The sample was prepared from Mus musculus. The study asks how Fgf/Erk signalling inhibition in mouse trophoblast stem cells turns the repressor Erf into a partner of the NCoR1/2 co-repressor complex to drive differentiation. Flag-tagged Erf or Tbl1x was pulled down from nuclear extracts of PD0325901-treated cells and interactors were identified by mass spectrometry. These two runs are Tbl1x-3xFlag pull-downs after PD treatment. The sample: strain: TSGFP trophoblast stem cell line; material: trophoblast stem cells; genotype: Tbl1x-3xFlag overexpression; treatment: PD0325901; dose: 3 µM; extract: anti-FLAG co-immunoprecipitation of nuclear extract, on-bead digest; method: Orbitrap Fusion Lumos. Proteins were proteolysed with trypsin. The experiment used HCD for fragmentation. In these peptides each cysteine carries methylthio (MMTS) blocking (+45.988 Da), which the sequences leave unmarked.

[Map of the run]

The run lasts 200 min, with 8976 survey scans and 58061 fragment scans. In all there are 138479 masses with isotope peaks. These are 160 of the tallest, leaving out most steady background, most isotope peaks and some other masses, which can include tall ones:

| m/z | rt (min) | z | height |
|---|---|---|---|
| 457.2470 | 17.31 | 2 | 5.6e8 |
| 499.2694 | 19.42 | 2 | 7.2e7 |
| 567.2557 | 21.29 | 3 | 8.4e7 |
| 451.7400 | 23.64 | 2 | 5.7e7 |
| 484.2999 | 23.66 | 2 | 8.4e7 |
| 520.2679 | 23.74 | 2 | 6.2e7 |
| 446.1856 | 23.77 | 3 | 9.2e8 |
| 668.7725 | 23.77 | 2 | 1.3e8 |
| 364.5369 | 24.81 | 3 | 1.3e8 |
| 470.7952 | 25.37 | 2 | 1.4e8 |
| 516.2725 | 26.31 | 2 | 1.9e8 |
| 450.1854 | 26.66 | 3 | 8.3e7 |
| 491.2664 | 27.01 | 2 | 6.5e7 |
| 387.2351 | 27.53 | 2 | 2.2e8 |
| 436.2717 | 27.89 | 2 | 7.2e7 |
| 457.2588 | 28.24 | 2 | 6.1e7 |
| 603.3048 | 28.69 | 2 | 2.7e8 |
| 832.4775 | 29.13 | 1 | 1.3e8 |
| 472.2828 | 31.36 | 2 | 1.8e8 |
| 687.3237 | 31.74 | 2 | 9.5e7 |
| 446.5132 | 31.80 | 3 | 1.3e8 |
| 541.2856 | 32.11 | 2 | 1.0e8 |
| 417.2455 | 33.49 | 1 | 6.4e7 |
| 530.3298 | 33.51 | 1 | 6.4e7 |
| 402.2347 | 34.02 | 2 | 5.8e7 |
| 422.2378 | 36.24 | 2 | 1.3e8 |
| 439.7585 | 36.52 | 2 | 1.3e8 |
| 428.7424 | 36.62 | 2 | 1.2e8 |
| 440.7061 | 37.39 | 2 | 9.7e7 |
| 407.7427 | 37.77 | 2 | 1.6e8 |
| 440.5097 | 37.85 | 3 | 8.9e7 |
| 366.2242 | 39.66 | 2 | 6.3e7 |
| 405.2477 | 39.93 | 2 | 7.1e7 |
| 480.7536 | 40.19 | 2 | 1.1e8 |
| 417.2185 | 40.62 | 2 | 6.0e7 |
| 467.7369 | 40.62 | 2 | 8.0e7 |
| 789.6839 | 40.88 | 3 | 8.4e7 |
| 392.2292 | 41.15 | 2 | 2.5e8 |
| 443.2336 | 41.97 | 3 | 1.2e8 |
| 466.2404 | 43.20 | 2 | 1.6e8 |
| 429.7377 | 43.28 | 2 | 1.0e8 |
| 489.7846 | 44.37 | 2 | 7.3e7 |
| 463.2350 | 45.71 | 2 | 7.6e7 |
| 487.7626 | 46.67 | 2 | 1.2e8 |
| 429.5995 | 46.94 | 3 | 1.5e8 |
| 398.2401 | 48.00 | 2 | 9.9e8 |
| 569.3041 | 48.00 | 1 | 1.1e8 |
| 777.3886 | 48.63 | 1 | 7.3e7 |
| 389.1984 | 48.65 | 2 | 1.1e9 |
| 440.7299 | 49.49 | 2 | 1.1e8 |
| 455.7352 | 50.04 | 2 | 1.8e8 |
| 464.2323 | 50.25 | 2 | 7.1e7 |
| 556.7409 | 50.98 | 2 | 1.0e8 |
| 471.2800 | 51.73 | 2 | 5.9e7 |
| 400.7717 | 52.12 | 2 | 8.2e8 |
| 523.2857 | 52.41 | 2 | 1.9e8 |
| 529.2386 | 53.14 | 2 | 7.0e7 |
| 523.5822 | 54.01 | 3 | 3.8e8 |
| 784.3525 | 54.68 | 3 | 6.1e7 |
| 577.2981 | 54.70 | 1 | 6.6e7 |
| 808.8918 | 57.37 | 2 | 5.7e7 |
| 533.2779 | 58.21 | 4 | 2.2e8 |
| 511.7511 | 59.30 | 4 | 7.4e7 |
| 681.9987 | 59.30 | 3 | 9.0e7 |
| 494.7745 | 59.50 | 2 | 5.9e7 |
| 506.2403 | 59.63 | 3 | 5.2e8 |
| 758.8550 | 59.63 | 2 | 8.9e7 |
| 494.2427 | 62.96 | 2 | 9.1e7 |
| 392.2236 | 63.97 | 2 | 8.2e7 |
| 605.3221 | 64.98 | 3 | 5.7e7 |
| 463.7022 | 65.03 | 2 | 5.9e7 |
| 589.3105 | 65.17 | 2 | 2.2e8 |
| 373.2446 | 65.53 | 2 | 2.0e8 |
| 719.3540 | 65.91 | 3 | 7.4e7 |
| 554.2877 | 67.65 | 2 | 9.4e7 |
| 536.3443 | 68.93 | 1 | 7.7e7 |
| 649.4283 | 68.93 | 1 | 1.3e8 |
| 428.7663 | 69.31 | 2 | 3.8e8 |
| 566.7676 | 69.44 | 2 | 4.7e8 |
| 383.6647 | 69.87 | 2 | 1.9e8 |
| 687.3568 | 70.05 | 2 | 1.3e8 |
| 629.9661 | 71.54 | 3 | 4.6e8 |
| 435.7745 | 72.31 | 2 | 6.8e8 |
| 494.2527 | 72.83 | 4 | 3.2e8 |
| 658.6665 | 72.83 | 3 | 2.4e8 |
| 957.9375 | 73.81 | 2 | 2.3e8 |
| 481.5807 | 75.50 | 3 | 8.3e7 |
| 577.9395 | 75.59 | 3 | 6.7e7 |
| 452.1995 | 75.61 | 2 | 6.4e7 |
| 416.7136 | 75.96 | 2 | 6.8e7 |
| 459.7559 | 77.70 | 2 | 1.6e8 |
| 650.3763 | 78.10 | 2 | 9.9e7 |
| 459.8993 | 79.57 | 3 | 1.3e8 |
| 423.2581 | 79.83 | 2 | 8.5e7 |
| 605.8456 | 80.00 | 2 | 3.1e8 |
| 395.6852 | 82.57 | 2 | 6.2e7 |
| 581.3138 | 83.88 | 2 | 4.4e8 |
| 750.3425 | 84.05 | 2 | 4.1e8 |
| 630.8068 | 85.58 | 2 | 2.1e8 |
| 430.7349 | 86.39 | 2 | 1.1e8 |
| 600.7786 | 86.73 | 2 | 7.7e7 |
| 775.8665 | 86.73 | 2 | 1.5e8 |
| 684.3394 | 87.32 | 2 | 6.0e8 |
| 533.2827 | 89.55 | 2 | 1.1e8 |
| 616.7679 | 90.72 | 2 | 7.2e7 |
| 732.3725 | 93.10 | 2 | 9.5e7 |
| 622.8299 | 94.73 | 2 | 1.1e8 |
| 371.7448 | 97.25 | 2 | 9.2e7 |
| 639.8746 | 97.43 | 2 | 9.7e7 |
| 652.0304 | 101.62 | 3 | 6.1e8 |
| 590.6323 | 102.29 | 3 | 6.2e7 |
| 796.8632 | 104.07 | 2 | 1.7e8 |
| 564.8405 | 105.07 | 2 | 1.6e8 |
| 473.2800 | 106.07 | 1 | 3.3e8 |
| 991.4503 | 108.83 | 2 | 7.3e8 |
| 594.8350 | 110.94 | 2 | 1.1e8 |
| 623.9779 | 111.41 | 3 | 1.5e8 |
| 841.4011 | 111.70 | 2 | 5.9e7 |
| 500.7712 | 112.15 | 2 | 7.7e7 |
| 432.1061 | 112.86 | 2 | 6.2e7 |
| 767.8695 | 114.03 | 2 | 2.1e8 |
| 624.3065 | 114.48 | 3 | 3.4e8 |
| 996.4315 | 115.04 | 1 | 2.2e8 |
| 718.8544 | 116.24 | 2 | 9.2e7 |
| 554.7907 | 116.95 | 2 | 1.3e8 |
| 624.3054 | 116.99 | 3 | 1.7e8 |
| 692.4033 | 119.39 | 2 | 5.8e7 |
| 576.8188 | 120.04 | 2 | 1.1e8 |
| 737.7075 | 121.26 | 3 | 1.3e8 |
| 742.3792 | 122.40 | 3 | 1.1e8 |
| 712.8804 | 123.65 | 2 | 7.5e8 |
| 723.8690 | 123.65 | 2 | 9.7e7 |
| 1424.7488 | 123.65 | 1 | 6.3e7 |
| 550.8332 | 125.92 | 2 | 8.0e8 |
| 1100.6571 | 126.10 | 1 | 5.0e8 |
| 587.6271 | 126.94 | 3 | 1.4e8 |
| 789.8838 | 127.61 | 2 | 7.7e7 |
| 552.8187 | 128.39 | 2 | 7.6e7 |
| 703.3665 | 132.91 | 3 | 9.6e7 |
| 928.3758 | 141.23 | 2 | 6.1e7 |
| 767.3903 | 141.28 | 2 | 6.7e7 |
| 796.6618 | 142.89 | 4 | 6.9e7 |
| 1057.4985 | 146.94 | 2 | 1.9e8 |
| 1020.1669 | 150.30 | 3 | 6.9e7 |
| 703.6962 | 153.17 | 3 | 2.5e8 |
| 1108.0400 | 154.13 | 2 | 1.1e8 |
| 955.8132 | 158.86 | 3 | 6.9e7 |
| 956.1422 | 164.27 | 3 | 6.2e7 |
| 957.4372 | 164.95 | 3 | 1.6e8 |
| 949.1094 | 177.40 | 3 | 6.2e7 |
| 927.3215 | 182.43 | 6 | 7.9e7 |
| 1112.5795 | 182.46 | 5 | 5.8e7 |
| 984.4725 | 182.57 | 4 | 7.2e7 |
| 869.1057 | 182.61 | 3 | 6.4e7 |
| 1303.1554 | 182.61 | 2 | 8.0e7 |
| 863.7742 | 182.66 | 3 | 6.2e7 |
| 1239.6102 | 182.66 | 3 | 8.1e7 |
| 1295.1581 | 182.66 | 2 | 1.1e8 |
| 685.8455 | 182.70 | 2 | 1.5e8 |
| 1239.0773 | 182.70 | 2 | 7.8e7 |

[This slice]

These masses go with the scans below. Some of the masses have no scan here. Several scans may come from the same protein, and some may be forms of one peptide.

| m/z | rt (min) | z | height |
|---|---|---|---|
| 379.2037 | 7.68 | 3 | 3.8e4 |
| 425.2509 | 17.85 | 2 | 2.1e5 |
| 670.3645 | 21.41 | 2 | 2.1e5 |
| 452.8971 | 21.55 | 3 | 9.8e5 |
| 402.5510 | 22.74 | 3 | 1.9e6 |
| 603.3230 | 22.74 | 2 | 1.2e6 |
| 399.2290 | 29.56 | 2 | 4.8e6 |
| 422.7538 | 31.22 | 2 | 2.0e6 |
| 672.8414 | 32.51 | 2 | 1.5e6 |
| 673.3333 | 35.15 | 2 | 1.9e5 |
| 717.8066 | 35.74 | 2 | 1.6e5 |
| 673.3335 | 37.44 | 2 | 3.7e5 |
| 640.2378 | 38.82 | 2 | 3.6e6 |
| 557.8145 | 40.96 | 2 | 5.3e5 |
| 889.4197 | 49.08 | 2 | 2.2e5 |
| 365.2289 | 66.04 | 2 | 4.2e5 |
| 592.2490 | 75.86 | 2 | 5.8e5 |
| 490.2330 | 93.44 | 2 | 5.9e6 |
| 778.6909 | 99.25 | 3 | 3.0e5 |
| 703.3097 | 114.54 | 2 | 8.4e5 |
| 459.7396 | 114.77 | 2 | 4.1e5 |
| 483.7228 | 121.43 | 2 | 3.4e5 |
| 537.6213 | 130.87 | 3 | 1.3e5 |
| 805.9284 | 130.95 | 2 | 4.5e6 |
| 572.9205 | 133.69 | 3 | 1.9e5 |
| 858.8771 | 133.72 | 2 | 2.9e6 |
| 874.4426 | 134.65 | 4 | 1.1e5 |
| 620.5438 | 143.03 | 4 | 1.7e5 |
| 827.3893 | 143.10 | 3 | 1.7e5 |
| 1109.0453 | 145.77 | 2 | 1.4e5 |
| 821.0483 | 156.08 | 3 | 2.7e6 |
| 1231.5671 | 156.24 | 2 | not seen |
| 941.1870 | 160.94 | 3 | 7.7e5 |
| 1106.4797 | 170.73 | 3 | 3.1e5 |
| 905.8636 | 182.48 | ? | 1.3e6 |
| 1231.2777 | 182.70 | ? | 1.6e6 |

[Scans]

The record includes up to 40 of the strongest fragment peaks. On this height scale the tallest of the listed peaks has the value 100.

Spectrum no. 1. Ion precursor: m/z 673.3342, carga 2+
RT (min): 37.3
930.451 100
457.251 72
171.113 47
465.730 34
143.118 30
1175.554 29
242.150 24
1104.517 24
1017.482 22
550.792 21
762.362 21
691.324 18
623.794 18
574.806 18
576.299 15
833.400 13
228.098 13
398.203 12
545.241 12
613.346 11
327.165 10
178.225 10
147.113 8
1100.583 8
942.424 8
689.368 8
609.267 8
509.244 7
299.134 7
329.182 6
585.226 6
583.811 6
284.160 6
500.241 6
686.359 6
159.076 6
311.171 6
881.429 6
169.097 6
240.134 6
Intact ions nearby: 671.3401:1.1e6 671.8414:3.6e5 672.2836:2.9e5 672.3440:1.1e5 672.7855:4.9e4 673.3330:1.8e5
Plausible peptides:
* AVASSPAAN[Deamidated]NSEVK (95%)
Assigned peaks:
a2: 143.118
y1: 147.113
int(AS): 159.076
int(PA): 169.097
b2: 171.113
int(PAA): 240.134
b3: 242.150
b4-H2O: 311.171
int(SPAA): 327.165
b4: 329.182
b5-H2O: 398.203
y9^2: 465.730
y10-H2O^2: 500.241
y10^2: 509.244
y5: 576.299
y6: 691.324
y7: 762.362
y8: 833.400
y9: 930.451
y10: 1017.482
y11: 1104.517
y12: 1175.554

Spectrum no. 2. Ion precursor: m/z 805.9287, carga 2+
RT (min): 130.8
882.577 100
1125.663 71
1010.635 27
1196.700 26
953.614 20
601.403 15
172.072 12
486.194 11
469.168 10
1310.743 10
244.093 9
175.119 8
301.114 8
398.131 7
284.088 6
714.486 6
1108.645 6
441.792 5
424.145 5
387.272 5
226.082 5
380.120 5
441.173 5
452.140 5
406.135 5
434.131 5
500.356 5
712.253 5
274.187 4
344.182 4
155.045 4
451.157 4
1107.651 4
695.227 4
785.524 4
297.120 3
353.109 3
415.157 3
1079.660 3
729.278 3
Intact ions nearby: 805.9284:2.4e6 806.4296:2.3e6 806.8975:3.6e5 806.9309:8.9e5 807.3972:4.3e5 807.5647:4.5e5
Plausible peptides:
* QSLGCHGPALLSLLR (90%)
Assigned peaks:
y1: 175.119
y8^2: 441.792
y5: 601.403
b7-NH3: 712.253
y6: 714.486
b7: 729.278
y7: 785.524
y8: 882.577

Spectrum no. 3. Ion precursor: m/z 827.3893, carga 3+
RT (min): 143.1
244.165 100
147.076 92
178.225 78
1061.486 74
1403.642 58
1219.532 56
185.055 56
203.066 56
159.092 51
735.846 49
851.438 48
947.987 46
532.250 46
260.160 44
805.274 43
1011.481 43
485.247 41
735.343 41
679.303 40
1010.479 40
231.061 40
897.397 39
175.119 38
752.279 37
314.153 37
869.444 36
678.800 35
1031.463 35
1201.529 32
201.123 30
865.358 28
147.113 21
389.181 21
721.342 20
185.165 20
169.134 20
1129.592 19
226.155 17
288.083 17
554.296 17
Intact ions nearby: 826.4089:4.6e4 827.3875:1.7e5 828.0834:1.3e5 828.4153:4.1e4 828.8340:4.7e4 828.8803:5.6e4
Plausible peptides:
* YRPDWTPDSTHLICAFANTPK at M+1 (90%)
Assigned peaks:
y1: 147.113
imm. W: 159.092
y2-H2O: 226.155
y2: 244.165
b4: 532.250
b11^2: 678.800
b11^2 13C: 679.303
b12^2: 735.343
b12^2 13C: 735.846
y8: 897.397
y9: 1010.479
y9 13C: 1011.481
b8: 1031.463
b10-H2O: 1201.529
b10: 1219.532

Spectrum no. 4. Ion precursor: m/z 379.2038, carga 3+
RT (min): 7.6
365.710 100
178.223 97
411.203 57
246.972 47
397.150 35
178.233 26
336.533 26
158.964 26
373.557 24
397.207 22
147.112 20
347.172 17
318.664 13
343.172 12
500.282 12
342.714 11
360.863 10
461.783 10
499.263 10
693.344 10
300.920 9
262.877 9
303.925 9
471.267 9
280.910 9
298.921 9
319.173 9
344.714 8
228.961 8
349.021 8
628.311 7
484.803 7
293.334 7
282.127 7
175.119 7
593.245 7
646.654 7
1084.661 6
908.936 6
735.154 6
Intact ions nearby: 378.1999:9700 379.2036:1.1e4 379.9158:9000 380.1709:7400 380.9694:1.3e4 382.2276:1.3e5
Plausible peptides:
* RAN[Deamidated]GVHGQPAK (98%)
Assigned peaks:
y1: 147.112
b6^2: 318.664
y6^2: 319.173
b3: 343.172
b7^2: 347.172
b8^2: 411.203
a5: 471.267
b5: 499.263
y5: 500.282
b7: 693.344

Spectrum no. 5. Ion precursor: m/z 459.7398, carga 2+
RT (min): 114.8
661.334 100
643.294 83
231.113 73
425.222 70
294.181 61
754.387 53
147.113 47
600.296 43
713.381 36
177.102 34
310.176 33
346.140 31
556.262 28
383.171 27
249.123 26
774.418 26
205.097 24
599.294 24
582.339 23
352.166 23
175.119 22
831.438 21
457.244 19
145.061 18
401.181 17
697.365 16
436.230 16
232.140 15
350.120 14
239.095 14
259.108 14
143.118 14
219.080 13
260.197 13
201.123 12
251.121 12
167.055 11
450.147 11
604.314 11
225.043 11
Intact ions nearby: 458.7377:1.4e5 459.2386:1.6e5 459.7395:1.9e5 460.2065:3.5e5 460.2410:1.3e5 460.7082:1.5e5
Plausible peptides:
* SGLGFFYK (99%)
Assigned peaks:
b2: 145.061
y1: 147.113
y2: 310.176
int(GFF): 352.166
y3: 457.244
y4: 604.314
y5: 661.334
y6: 774.418
y7: 831.438

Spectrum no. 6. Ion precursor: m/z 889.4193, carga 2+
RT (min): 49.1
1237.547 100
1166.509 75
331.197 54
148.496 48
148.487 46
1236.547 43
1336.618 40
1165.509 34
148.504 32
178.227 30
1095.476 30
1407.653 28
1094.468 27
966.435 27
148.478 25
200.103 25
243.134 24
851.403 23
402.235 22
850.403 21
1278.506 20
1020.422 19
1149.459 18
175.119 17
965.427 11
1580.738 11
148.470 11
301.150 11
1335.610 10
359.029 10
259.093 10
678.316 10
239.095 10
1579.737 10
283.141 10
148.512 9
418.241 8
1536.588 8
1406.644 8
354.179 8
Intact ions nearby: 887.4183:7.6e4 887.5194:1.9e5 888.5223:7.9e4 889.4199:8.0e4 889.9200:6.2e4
Plausible peptides:
* AQTAAVAAEDTASGNSASR (99%)
Assigned peaks:
y1: 175.119
b2: 200.103
b3-H2O: 283.141
b3: 301.150
b4-H2O: 354.179
y7: 678.316
y9: 850.403
y9 13C: 851.403
y10: 965.427
y11: 1094.468
y11 13C: 1095.476
y12: 1165.509
y13: 1236.547
y14: 1335.610
y15: 1406.644

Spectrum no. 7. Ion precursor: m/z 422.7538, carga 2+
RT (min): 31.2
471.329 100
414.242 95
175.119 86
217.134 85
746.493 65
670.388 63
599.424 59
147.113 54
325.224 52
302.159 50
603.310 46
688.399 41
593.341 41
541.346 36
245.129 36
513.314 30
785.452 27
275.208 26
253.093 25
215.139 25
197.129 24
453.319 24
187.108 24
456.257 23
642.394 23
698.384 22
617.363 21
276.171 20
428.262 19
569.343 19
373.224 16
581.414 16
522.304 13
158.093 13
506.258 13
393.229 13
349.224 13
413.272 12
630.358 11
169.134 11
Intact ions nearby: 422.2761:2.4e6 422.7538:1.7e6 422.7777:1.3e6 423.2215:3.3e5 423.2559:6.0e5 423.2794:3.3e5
Plausible peptides:
* RASLLER (98%)
Assigned peaks:
y1-NH3: 158.093
y1: 175.119
parent-NH3^2: 414.242
b4: 428.262
b5: 541.346
y5: 617.363
a6: 642.394
b6: 670.388
y6: 688.399

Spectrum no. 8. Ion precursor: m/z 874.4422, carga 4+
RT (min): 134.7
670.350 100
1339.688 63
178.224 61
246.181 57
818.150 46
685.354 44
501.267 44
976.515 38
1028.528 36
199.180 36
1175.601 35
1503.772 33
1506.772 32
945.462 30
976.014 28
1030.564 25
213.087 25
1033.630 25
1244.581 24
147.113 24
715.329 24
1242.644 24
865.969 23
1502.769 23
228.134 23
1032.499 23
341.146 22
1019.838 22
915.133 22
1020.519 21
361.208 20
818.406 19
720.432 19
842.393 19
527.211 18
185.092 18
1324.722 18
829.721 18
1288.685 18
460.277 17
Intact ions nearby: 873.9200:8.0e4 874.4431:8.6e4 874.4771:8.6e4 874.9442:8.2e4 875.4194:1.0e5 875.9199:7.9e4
Plausible peptides:
* LLPDGAADGSFYLHSPEGLSKPPLSPYPPEGASK (90%)
Assigned peaks:
y1: 147.113
a2: 199.180
int(PDGA): 341.146
int(PDGAAD): 527.211
y13^2: 670.350
y7: 685.354
y9: 945.462
y19^2: 976.014
y19^2 13C: 976.515
y10: 1032.499
b23^2: 1175.601
y12: 1242.644
y13: 1339.688
b29^2: 1502.769

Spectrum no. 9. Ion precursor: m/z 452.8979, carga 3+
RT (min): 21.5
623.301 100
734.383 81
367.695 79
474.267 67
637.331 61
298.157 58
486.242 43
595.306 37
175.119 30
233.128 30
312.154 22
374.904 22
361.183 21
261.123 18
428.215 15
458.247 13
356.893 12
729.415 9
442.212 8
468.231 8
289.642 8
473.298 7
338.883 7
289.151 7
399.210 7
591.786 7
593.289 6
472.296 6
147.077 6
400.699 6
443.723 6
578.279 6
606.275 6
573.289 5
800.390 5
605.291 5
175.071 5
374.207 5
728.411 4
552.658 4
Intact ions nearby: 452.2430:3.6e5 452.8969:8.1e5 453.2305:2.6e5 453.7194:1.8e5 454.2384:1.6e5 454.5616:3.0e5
Plausible peptides:
* RQNSHPYLADR (99%)
Assigned peaks:
y1: 175.119
int(PY-CO): 233.128
int(PY): 261.123
b5^2: 312.154
y3: 361.183
y6^2: 367.695
int(PYL): 374.207
b3: 399.210
b7^2: 442.212
a4: 458.247
b4-H2O: 468.231
y4: 474.267
b4: 486.242
b10^2: 591.786
a5: 595.306
b5-H2O: 605.291
b5-NH3: 606.275
b5: 623.301
y5: 637.331
y6: 734.383

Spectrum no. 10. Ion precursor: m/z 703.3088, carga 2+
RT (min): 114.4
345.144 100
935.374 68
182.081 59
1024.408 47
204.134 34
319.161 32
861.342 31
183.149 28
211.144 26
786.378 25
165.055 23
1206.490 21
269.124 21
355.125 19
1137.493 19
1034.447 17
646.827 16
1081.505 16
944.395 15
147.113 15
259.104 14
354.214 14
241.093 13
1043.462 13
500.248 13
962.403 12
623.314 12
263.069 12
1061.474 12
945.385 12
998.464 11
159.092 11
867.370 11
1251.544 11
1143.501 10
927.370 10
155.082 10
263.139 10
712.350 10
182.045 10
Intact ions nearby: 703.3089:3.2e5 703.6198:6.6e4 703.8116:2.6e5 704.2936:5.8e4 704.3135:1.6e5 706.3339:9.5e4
Plausible peptides:
* GPNLYCYSSIDK (99%)
Assigned peaks:
y1: 147.113
b2: 155.082
b3: 269.124
y6: 712.350
y7: 861.342
y8: 1024.408
y9: 1137.493
y10: 1251.544

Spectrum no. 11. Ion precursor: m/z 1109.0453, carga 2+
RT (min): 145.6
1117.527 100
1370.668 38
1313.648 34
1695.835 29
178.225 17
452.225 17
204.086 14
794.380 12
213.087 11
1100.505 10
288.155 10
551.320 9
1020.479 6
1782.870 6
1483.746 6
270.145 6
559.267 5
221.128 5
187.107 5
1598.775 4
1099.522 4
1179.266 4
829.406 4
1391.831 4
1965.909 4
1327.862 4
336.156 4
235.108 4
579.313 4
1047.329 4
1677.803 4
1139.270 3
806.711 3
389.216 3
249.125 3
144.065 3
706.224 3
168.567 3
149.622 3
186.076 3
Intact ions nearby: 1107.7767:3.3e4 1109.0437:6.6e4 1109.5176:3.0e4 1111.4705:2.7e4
Plausible peptides:
* SVTFSPDLGPVPPEGLGDYNR (99%)
Assigned peaks:
b2: 187.107
int(PD): 213.087
int(TF-CO): 221.128
int(FS): 235.108
int(TF): 249.125
b3-H2O: 270.145
b3: 288.155
int(TFS): 336.156
y3: 452.225
y10^2: 559.267
int(PDLGPV): 579.313
y7: 794.380
b8-H2O: 829.406
y9: 1020.479
y10-H2O: 1099.522
y10-NH3: 1100.505
y10: 1117.527
y12: 1313.648
y13: 1370.668
y14: 1483.746
y15: 1598.775
y16: 1695.835
y17: 1782.870

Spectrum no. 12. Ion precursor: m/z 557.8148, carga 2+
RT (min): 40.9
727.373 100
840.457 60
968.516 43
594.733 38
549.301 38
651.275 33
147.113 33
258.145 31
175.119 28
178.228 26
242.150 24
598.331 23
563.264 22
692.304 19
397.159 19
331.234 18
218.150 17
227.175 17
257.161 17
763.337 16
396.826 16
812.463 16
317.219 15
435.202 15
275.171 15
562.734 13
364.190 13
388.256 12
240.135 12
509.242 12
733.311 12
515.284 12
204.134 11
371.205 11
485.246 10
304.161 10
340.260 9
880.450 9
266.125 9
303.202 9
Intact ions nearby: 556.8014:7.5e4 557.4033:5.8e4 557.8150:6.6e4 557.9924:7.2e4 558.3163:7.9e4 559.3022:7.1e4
Plausible peptides:
* RVDNIEIQK (99%)
Assigned peaks:
y1: 147.113
int(IQ): 242.150
y2-H2O: 257.161
y2-NH3: 258.145
y2: 275.171
b6^2: 364.190
b3: 371.205
y3: 388.256
b4: 485.246
parent-NH3^2: 549.301
b5: 598.331
b6: 727.373
a7: 812.463
b7: 840.457
b8: 968.516
Apparently also in the isolation window: HQHM[Oxidation]HDRDDLYAEQMER (4+, m/z 557.49): y1 175.119, b2 266.125, y2 304.161, y3 435.202, y4 563.264, y5 692.304, y6 763.337

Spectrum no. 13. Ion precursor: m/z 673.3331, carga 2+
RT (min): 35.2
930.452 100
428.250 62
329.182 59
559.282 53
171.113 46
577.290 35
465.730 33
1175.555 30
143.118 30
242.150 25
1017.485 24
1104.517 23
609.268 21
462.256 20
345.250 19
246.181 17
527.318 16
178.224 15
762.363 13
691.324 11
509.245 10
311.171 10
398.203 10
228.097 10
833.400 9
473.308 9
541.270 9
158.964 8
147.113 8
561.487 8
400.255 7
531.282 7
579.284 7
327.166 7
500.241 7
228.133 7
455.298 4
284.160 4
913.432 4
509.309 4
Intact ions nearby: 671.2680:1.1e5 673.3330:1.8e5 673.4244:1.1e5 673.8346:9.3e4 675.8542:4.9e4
Same precursor as scan 1, but 2 min earlier. A modification may sit on another residue here, which would move the fragments between the two sites. The peaks in common include scan 1's y7, y8, y9, y9^2, y10, y10^2, y11 and y12.
Plausible peptides:
* AVASSPAANN[Deamidated]SEVK (75%)
* AVASSPAAN[Deamidated]NSEVK (20%)
Assigned peaks (top candidate):
a2: 143.118
y1: 147.113
b2: 171.113
b3: 242.150
y2: 246.181
b4-H2O: 311.171
int(SPAA): 327.166
b4: 329.182
b5-H2O: 398.203
y4: 462.256
y9^2: 465.730
y10-H2O^2: 500.241
y10^2: 509.245
y6: 691.324
y7: 762.363
y8: 833.400
y9-NH3: 913.432
y9: 930.452
y10: 1017.485
y11: 1104.517
y12: 1175.555

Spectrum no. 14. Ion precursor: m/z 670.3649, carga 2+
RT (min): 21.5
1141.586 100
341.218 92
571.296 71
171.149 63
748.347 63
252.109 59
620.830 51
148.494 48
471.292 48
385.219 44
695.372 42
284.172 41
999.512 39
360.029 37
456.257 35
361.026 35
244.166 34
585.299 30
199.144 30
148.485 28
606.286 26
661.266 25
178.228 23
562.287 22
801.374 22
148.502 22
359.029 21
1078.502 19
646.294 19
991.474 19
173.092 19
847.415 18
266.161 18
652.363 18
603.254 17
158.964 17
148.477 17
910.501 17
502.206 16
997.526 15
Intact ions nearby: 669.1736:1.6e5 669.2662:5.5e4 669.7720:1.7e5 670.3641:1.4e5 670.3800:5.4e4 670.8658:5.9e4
Plausible peptides:
* VVGSSSKPQEPPK (99%)
Assigned peaks:
a2: 171.149
b2: 199.144
y2: 244.166
y3: 341.218
y11-H2O^2: 562.287
y11^2: 571.296
y12^2: 620.830
y6: 695.372
y8: 910.501
y9: 997.526
b10: 999.512
y11: 1141.586
Apparently also in the isolation window: HNSYTCEATHK (2+, m/z 668.78): b2 252.109, y2 284.172, y3 385.219, y4 456.257, b4 502.206, y5 585.299, b5 603.254

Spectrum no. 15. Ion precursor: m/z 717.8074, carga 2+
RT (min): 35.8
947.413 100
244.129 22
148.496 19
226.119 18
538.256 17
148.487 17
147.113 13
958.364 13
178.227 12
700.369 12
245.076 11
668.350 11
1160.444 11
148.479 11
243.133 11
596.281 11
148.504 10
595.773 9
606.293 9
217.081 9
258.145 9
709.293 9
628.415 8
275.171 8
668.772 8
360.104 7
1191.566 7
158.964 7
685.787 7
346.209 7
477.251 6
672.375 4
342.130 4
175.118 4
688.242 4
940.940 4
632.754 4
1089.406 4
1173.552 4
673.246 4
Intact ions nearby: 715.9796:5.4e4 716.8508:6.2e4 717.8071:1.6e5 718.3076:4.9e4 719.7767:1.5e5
Plausible peptides:
* DEDKPEDEMAQK (99%)
Assigned peaks:
y1: 147.113
a2: 217.081
int(DK): 244.129
b2: 245.076
y2-NH3: 258.145
y2: 275.171
int(PED): 342.130
y3: 346.209
b3: 360.104
y4: 477.251
y9^2: 538.256
y10^2: 595.773
y5: 606.293
int(PEDEMA): 673.246
parent-NH3^2: 709.293
y8: 947.413
b8: 958.364
b9: 1089.406
b10: 1160.444

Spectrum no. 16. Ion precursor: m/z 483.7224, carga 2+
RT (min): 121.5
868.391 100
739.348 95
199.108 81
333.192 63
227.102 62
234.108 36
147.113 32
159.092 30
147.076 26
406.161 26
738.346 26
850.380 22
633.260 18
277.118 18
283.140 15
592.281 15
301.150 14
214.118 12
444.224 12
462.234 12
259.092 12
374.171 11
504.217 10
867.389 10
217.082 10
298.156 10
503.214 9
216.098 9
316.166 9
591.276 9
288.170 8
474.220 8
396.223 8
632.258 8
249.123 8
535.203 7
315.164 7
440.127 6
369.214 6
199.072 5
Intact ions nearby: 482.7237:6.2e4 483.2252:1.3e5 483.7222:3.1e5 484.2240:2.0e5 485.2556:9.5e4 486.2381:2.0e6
Plausible peptides:
* VNSILGCSQ (99%)
Assigned peaks:
y1: 147.076
b2: 214.118
y2-H2O: 216.098
y2-NH3: 217.082
y2: 234.108
b3-H2O: 283.140
b3: 301.150
b4-H2O: 396.223
y4: 440.127
y5-H2O: 535.203

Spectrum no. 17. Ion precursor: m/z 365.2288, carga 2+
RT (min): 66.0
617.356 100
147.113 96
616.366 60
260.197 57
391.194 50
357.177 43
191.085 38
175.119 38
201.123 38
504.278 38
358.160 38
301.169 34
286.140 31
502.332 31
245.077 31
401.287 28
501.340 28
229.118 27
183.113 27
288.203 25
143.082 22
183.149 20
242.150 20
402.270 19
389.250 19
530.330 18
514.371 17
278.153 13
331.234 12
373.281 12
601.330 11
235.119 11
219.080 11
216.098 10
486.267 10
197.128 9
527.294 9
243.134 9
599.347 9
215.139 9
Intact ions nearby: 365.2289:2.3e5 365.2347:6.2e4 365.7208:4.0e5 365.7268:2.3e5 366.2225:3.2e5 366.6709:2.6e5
Plausible peptides:
* IDVAAIK (99%)
Assigned peaks:
y1: 147.113
a2: 201.123
b2: 229.118
int(VAA): 242.150
y2: 260.197
int(DVA): 286.140
y3: 331.234
int(DVAA): 357.177
y4: 402.270
y5: 501.340
y6: 616.366

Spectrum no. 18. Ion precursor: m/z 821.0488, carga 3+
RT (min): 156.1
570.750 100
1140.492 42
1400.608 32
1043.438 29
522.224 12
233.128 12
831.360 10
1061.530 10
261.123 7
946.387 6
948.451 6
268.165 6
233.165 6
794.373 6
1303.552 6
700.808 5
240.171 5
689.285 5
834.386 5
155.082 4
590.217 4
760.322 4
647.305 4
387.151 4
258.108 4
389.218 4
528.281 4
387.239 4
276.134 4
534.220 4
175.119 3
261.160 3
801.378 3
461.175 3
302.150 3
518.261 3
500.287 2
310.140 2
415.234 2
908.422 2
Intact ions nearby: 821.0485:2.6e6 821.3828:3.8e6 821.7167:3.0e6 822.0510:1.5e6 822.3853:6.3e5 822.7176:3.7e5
Plausible peptides:
* LFQEEFPGIPYPPDAAVECHR (99%)
Assigned peaks:
int(PG): 155.082
y1: 175.119
int(PY-CO): 233.128
a2: 233.165
int(QE): 258.108
int(PY): 261.123
b2: 261.160
int(PGI): 268.165
int(FQ): 276.134
int(FPG): 302.150
int(PPD): 310.140
int(QEE): 387.151
b3: 389.218
int(FPGI): 415.234
y3: 461.175
b4: 518.261
y9^2: 522.224
int(PGIPY): 528.281
int(FQEE): 534.220
y10^2: 570.750
y4: 590.217
b5: 647.305
y5: 689.285
y12^2: 700.808
y6: 760.322
b6: 794.373
y7: 831.360
y15^2: 834.386
y8: 946.387
b8: 948.451
y9: 1043.438
b9: 1061.530
y10: 1140.492
y11: 1303.552
y12: 1400.608

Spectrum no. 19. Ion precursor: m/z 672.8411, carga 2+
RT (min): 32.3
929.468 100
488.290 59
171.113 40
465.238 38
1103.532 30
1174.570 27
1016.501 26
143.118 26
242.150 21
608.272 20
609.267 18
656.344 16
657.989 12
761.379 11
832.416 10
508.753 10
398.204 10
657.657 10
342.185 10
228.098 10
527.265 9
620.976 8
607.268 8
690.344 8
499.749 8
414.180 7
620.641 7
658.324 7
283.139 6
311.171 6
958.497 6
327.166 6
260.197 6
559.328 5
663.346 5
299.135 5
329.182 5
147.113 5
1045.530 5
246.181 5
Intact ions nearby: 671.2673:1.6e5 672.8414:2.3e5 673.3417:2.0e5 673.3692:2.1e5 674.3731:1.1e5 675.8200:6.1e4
Relative to scan 1, this peptide measures about 0.99 Da lighter. The peaks in common include scan 1's b2, b3, b4 and y1. Moved by the same mass, divided by the ion's charge: that scan's y6 to 690.344, y7 to 761.379, y8 to 832.416, y9 to 929.468, y9^2 to 465.238.
Plausible peptides:
* AVASSPAANNSEVK (99%)
Assigned peaks:
a2: 143.118
y1: 147.113
b2: 171.113
b3: 242.150
y2: 246.181
b4-H2O: 311.171
int(SPAA): 327.166
b4: 329.182
b5-H2O: 398.204
y9^2: 465.238
y10-H2O^2: 499.749
y10^2: 508.753
y6: 690.344
y7: 761.379
y8: 832.416
y9: 929.468
y10: 1016.501
y11: 1103.532
y12: 1174.570

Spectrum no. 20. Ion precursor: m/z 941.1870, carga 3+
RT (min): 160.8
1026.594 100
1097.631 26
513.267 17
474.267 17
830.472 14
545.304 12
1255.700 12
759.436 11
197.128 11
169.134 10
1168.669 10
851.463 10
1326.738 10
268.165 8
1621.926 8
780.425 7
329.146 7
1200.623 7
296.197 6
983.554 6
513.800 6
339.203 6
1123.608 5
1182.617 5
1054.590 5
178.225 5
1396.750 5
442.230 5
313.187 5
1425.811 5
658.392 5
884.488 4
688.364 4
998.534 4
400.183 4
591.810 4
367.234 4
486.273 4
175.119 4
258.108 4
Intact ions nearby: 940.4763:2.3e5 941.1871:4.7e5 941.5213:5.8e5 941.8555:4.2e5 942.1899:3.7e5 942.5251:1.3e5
Plausible peptides:
* LAQEAPGLAFTTPVVASAAPVATLAPTTR (99%)
Assigned peaks:
int(PV-CO): 169.134
y1: 175.119
int(PV): 197.128
int(QE): 258.108
int(PGL): 268.165
int(PVV): 296.197
b3: 313.187
int(AQE): 329.146
int(APGL): 339.203
int(PVVA): 367.234
int(AQEA): 400.183
b4: 442.230
y4: 474.267
int(PGLAF): 486.273
b5: 513.267
y10^2: 513.800
y5: 545.304
y6: 658.392
y7: 759.436
b8: 780.425
y8: 830.472
b9: 851.463
b10: 998.534
y10: 1026.594
y11: 1097.631
y12: 1168.669
b12-H2O: 1182.617
b12: 1200.623
y13: 1255.700
y14: 1326.738
b14: 1396.750
y15: 1425.811
y17: 1621.926

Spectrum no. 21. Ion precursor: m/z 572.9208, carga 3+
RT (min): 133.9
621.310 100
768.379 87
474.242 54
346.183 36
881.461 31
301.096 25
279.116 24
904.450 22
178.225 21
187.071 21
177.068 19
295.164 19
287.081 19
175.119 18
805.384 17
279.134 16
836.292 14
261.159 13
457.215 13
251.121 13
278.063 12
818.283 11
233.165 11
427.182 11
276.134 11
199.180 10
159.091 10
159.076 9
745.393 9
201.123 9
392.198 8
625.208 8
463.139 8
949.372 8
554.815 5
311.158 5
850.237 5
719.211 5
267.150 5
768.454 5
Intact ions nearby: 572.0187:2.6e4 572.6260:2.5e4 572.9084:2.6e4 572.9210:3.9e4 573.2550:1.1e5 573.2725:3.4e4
Plausible peptides:
* GECQSEGVLFFQGNR (99%)
Assigned peaks:
a2: 159.076
y1: 175.119
b2: 187.071
int(LF-CO): 233.165
int(LF): 261.159
int(FQ): 276.134
int(CQ): 278.063
y5^2: 311.158
y3: 346.183
y4-NH3: 457.215
y4: 474.242
y5: 621.310
b7-H2O: 719.211
y6: 768.379
b8-H2O: 818.283
b8: 836.292
y7: 881.461
b9: 949.372

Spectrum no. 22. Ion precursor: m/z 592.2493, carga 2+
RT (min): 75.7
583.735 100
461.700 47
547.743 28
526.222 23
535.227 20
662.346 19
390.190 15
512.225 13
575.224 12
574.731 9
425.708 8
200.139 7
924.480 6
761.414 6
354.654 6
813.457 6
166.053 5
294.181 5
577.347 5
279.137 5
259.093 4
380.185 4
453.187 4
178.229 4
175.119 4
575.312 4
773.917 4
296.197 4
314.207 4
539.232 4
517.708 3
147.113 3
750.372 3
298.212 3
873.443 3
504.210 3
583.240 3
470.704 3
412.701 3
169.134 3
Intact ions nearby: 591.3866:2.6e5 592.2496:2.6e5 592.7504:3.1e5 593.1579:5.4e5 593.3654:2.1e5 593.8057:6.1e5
Plausible peptides: unidentified

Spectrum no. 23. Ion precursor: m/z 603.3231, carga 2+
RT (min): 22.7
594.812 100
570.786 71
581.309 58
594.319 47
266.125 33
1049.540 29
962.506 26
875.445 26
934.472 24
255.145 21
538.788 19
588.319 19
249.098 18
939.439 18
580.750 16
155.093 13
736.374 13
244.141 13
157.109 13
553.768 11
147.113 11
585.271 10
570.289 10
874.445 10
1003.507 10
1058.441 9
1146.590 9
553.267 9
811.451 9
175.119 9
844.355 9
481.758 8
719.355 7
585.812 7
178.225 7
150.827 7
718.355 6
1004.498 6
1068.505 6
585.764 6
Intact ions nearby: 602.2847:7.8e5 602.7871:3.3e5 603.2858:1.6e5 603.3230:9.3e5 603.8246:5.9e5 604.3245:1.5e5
Plausible peptides:
* RSPGPGPSPTPR (90%)
Assigned peaks:
y1-H2O: 157.109
y1: 175.119
b2: 244.141
y2-NH3: 255.145
y10^2: 481.758
parent-H2O^2: 594.319
parent-NH3^2: 594.812
b8-NH3: 719.355
b8: 736.374
b10: 934.472
y10: 962.506
y11: 1049.540

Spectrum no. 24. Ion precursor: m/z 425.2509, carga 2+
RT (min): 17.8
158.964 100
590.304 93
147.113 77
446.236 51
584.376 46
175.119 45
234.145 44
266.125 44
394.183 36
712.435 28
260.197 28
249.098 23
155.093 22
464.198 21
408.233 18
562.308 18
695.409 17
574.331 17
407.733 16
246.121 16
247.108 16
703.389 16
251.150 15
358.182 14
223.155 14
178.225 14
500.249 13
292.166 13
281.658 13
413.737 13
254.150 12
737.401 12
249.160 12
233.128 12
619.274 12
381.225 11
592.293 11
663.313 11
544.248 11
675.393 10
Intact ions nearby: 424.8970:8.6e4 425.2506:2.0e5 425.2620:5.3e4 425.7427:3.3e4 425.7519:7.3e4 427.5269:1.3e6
Plausible peptides:
* HQAGPVIK (99%)
Assigned peaks:
y1: 147.113
b5^2: 246.121
b2-NH3: 249.098
int(GPV): 254.150
y2: 260.197
b2: 266.125
b4: 394.183
a6: 562.308
y6: 584.376
b6: 590.304
a7: 675.393
y7-NH3: 695.409
b7: 703.389
y7: 712.435

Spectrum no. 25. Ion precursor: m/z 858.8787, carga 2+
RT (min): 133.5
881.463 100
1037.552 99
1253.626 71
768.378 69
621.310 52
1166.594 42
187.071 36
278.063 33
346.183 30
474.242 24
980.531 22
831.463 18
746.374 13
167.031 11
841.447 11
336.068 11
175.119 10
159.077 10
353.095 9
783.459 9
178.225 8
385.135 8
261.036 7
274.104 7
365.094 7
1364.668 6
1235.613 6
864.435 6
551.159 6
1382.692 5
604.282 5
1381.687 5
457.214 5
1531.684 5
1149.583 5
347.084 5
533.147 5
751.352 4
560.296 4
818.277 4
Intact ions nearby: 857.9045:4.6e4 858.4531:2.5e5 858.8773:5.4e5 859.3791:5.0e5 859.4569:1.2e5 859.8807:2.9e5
The same neutral mass as scan 21, at another charge and at about the same time. Shared peaks include scan 21's b2, y1, y3, y4, y5, y6 and y7.
Plausible peptides:
* GECQSEGVLFFQGNR (99%)
Assigned peaks:
a2: 159.077
y1: 175.119
b2: 187.071
int(SEG): 274.104
int(CQ): 278.063
b3: 336.068
y3: 346.183
int(CQS-H2O): 347.084
int(CQS): 365.094
y4-NH3: 457.214
y4: 474.242
b5-H2O: 533.147
b5: 551.159
y5-NH3: 604.282
y5: 621.310
y6-NH3: 751.352
y6: 768.378
b8-H2O: 818.277
y7-NH3: 864.435
y7: 881.463
y8: 980.531
y9: 1037.552
y10: 1166.594
y11-H2O: 1235.613
y11: 1253.626
y12-NH3: 1364.668
y12: 1381.687
y12 13C: 1382.692

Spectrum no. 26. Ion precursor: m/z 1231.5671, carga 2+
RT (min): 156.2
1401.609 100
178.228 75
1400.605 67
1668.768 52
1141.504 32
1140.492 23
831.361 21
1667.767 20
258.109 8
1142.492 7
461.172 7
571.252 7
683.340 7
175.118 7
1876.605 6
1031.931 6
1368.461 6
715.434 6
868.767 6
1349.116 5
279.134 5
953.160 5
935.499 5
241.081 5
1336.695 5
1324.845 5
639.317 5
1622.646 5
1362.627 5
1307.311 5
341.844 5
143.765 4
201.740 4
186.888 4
Plausible peptides:
* LFQEEFPGIPYPPDAAVECHR at M+1 (90%)
Assigned peaks:
y1: 175.118
int(DAA): 258.109
y3: 461.172
y7: 831.361
y10: 1140.492
y10 13C: 1141.504
y12: 1400.605
y12 13C: 1401.609
y15: 1667.767
y15 13C: 1668.768

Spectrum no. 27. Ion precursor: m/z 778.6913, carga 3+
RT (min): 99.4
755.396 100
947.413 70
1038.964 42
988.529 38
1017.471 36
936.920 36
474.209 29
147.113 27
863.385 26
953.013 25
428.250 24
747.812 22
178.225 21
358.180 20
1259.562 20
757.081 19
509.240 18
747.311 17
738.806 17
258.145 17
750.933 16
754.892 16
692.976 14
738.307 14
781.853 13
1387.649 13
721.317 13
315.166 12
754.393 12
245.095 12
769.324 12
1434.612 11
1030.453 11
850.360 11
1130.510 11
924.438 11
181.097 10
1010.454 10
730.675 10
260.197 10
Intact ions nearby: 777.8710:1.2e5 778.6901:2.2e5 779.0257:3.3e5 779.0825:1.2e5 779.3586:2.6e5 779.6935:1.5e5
Compared with scan 15, the neutral mass is about 899.45 Da heavier. Recurring here: scan 15's y1 and y8. Moved by the same mass: that scan's b3 to 1259.562 (b11 here).
Plausible peptides:
* SGLGFFYKDEDKPEDEMAQK (99%)
Assigned peaks:
y1: 147.113
b3: 258.145
b4: 315.166
y8^2: 474.209
y17^3: 692.976
y6: 721.317
y18^3: 730.675
y13^2: 781.853
y7: 850.360
y14^2: 863.385
y15^2: 936.920
y8: 947.413
y16^2: 1010.454
b18^2: 1030.453
y17^2: 1038.964
b11: 1259.562
b12: 1387.649
y12: 1434.612

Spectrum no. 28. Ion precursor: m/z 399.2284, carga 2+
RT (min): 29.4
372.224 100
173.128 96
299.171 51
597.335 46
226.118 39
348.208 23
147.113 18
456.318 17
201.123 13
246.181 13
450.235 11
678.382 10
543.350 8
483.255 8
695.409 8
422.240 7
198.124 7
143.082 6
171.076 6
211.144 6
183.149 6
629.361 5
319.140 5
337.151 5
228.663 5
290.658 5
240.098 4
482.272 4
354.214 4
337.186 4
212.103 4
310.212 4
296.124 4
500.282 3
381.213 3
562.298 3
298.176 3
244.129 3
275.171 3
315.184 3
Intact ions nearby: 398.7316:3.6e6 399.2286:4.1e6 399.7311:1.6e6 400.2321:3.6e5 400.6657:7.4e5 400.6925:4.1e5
Plausible peptides:
* SLPQPQK (98%)
Assigned peaks:
y1: 147.113
a2: 173.128
int(LP-CO): 183.149
int(PQ-CO): 198.124
b2: 201.123
int(LP): 211.144
int(PQ): 226.118
y2: 275.171
y5-NH3^2: 290.658
b3: 298.176
y5^2: 299.171
y3-H2O: 354.214
y3: 372.224
y4-H2O: 482.272
y4-NH3: 483.255
y4: 500.282
y5: 597.335

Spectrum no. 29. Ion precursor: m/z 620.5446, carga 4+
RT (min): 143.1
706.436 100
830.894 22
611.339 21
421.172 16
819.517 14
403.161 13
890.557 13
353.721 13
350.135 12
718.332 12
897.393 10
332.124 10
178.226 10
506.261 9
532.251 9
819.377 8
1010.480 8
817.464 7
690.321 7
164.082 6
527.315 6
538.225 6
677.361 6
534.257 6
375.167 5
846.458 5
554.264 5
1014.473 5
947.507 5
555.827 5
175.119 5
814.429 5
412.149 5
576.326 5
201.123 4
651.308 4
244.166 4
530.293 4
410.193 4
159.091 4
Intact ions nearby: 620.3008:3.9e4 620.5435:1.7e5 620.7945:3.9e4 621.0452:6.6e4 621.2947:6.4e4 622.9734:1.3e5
Plausible peptides:
* YRPDWTPDSTHLICAFANTPK (90%)
Assigned peaks:
imm. W: 159.091
y2: 244.166
int(DWT): 403.161
b6^2: 410.193
y5: 530.293
b4: 532.251
int(PDSTH): 538.225
y15^3: 554.264
int(PDSTHL): 651.308
y6: 677.361
b5: 718.332
b6: 819.377
y15^2: 830.894
y8: 897.393
y9: 1010.480

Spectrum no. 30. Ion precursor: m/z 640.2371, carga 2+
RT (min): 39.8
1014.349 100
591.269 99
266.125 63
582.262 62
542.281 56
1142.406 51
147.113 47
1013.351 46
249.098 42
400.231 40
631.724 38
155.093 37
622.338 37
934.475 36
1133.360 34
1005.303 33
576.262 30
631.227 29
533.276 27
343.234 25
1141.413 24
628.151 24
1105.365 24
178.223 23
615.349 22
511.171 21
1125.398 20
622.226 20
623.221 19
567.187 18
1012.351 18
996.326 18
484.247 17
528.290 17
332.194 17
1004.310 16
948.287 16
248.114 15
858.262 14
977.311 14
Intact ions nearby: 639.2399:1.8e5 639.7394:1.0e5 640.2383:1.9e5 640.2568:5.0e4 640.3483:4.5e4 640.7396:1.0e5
Plausible peptides: not identified

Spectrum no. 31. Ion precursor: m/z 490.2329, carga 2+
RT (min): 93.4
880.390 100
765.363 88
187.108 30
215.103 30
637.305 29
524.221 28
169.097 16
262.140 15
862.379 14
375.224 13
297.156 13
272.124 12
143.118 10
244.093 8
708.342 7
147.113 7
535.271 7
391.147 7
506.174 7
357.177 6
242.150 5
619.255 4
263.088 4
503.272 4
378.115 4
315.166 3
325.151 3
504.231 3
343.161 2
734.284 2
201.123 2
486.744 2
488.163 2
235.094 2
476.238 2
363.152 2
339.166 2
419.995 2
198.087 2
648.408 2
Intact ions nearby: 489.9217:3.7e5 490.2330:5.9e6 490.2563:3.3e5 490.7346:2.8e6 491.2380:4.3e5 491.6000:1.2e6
Plausible peptides:
* VDGALCLDK (99%)
Assigned peaks:
y1: 147.113
a2: 187.108
b2: 215.103
int(LC-CO): 235.094
int(GAL): 242.150
int(DGA): 244.093
y2: 262.140
int(LC): 263.088
b3: 272.124
a4: 315.166
b4-H2O: 325.151
b4: 343.161
int(DGAL): 357.177
y3: 375.224
int(CLD): 378.115
int(GALC): 391.147
y4: 524.221
y5: 637.305
y6: 708.342
y7: 765.363
y8-H2O: 862.379
y8: 880.390

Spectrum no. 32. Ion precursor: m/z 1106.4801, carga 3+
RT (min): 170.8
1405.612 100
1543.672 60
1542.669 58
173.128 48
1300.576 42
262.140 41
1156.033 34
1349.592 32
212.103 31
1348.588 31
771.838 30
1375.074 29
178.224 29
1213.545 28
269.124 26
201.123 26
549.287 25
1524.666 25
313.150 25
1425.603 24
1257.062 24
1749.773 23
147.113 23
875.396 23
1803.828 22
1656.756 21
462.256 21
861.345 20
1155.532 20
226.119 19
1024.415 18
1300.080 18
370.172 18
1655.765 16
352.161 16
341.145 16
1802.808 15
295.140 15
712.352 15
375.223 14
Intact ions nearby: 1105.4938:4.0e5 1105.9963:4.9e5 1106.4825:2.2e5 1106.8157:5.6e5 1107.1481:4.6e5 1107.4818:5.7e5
Relative to scan 10, the neutral mass is about 1911.82 Da heavier. Shared peaks include scan 10's y1, y6, y7 and y8.
Plausible peptides:
* SLGPNTCSSN[Deamidated]GSSLYFIHGPNLYCYSSIDK (95%)
Assigned peaks:
y1: 147.113
a2: 173.128
b2: 201.123
int(PN): 212.103
y2: 262.140
int(GPN): 269.124
int(PNT-H2O): 295.140
int(PNT): 313.150
int(GPNT): 370.172
y3: 375.223
y4: 462.256
y5: 549.287
y6: 712.352
y13^2: 771.838
y7: 861.345
y8: 1024.415
y20^2: 1155.532
y20^2 13C: 1156.033
y23^2: 1300.080
y23^2 13C: 1300.576
y11: 1348.588
y11 13C: 1349.592
y12: 1405.612
y13-H2O: 1524.666
y13: 1542.669
y13 13C: 1543.672
y14: 1655.765
y14 13C: 1656.756
y15: 1802.808

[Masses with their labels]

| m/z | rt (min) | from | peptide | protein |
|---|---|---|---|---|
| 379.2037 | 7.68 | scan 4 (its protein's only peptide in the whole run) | RAN[Deamidated]GVHGQPAK | Dcp2 (rests on one peptide) |
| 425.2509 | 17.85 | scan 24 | HQAGPVIK | Rbm7 |
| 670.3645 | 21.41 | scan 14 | VVGSSSKPQEPPK | Xrcc1 |
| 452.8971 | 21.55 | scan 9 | RQNSHPYLADR | Rbm7 |
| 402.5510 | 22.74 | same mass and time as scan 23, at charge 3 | RSPGPGPSPTPR | Camsap3 |
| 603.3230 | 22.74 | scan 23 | RSPGPGPSPTPR | Camsap3 |
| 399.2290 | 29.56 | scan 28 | SLPQPQK | Hpx |
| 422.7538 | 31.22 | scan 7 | RASLLER | Camsap3 |
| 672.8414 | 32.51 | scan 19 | AVASSPAANNSEVK | Camsap3 |
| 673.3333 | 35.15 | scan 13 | AVASSPAANN[Deamidated]SEVK (site uncertain) | Camsap3 |
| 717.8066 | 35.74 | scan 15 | DEDKPEDEMAQK | Camsap3 |
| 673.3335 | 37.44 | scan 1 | AVASSPAAN[Deamidated]NSEVK | Camsap3 |
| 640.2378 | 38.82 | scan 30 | unknown | - |
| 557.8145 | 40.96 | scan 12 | RVDNIEIQK | Ttc14 |
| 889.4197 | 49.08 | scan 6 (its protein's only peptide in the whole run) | AQTAAVAAEDTASGNSASR | Helz2 (rests on one peptide) |
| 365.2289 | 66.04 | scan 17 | IDVAAIK | Krr1 |
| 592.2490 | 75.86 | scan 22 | unknown | - |
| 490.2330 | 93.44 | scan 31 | VDGALCLDK | Hpx |
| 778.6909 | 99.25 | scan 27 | SGLGFFYKDEDKPEDEMAQK | Camsap3 |
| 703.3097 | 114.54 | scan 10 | GPNLYCYSSIDK | Hpx |
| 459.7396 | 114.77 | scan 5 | SGLGFFYK | Camsap3 |
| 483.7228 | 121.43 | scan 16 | VNSILGCSQ | Hpx |
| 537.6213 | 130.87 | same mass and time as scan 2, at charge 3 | QSLGCHGPALLSLLR | Ttc14 |
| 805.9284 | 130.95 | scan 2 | QSLGCHGPALLSLLR | Ttc14 |
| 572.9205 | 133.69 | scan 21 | GECQSEGVLFFQGNR | Hpx |
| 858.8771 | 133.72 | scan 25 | GECQSEGVLFFQGNR | Hpx |
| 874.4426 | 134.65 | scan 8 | LLPDGAADGSFYLHSPEGLSKPPLSPYPPEGASK | Camsap3 |
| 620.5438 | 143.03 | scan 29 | YRPDWTPDSTHLICAFANTPK | Xrcc1 |
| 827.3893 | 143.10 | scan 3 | YRPDWTPDSTHLICAFANTPK at M+1 | Xrcc1 |
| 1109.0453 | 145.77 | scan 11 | SVTFSPDLGPVPPEGLGDYNR | Camsap3 |
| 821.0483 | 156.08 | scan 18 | LFQEEFPGIPYPPDAAVECHR | Hpx |
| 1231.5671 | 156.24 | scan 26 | LFQEEFPGIPYPPDAAVECHR at M+1 | Hpx |
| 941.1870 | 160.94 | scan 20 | LAQEAPGLAFTTPVVASAAPVATLAPTTR | Camsap3 |
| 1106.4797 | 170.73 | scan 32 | SLGPNTCSSN[Deamidated]GSSLYFIHGPNLYCYSSIDK | Hpx |
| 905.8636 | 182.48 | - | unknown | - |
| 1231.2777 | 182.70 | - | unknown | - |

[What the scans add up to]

- Scans 1, 5, 7, 8, 11, 13, 15, 19, 20, 23 and 27: 9 peptides of Calmodulin-regulated spectrin-associated protein 3 (Camsap3, Q80VC9). These scans cover residues 475-508, 551-564, 679-699, 766-777, 881-907 and 936-964 of its 1252 residues.
- Scans 2 and 12: 2 peptides of Tetratricopeptide repeat protein 14 (Ttc14, Q9CSP9). These scans cover residues 8-22 and 57-65 of its 766 residues.
- Scans 3, 14 and 29: 2 peptides of DNA repair protein XRCC1 (Xrcc1, Q60596). These scans cover residues 233-245 and 349-369 of its 631 residues.
- Scans 9 and 24: 2 peptides of RNA-binding protein 7 (Rbm7, Q9CQT2). These scans cover residues 31-38 and 200-210 of its 265 residues.
- Scans 10, 16, 18, 21, 25, 26, 28, 31 and 32: 7 peptides of Hemopexin (Hpx, Q91X72). These scans cover residues 130-165, 401-439 and 445-460 of its 460 residues.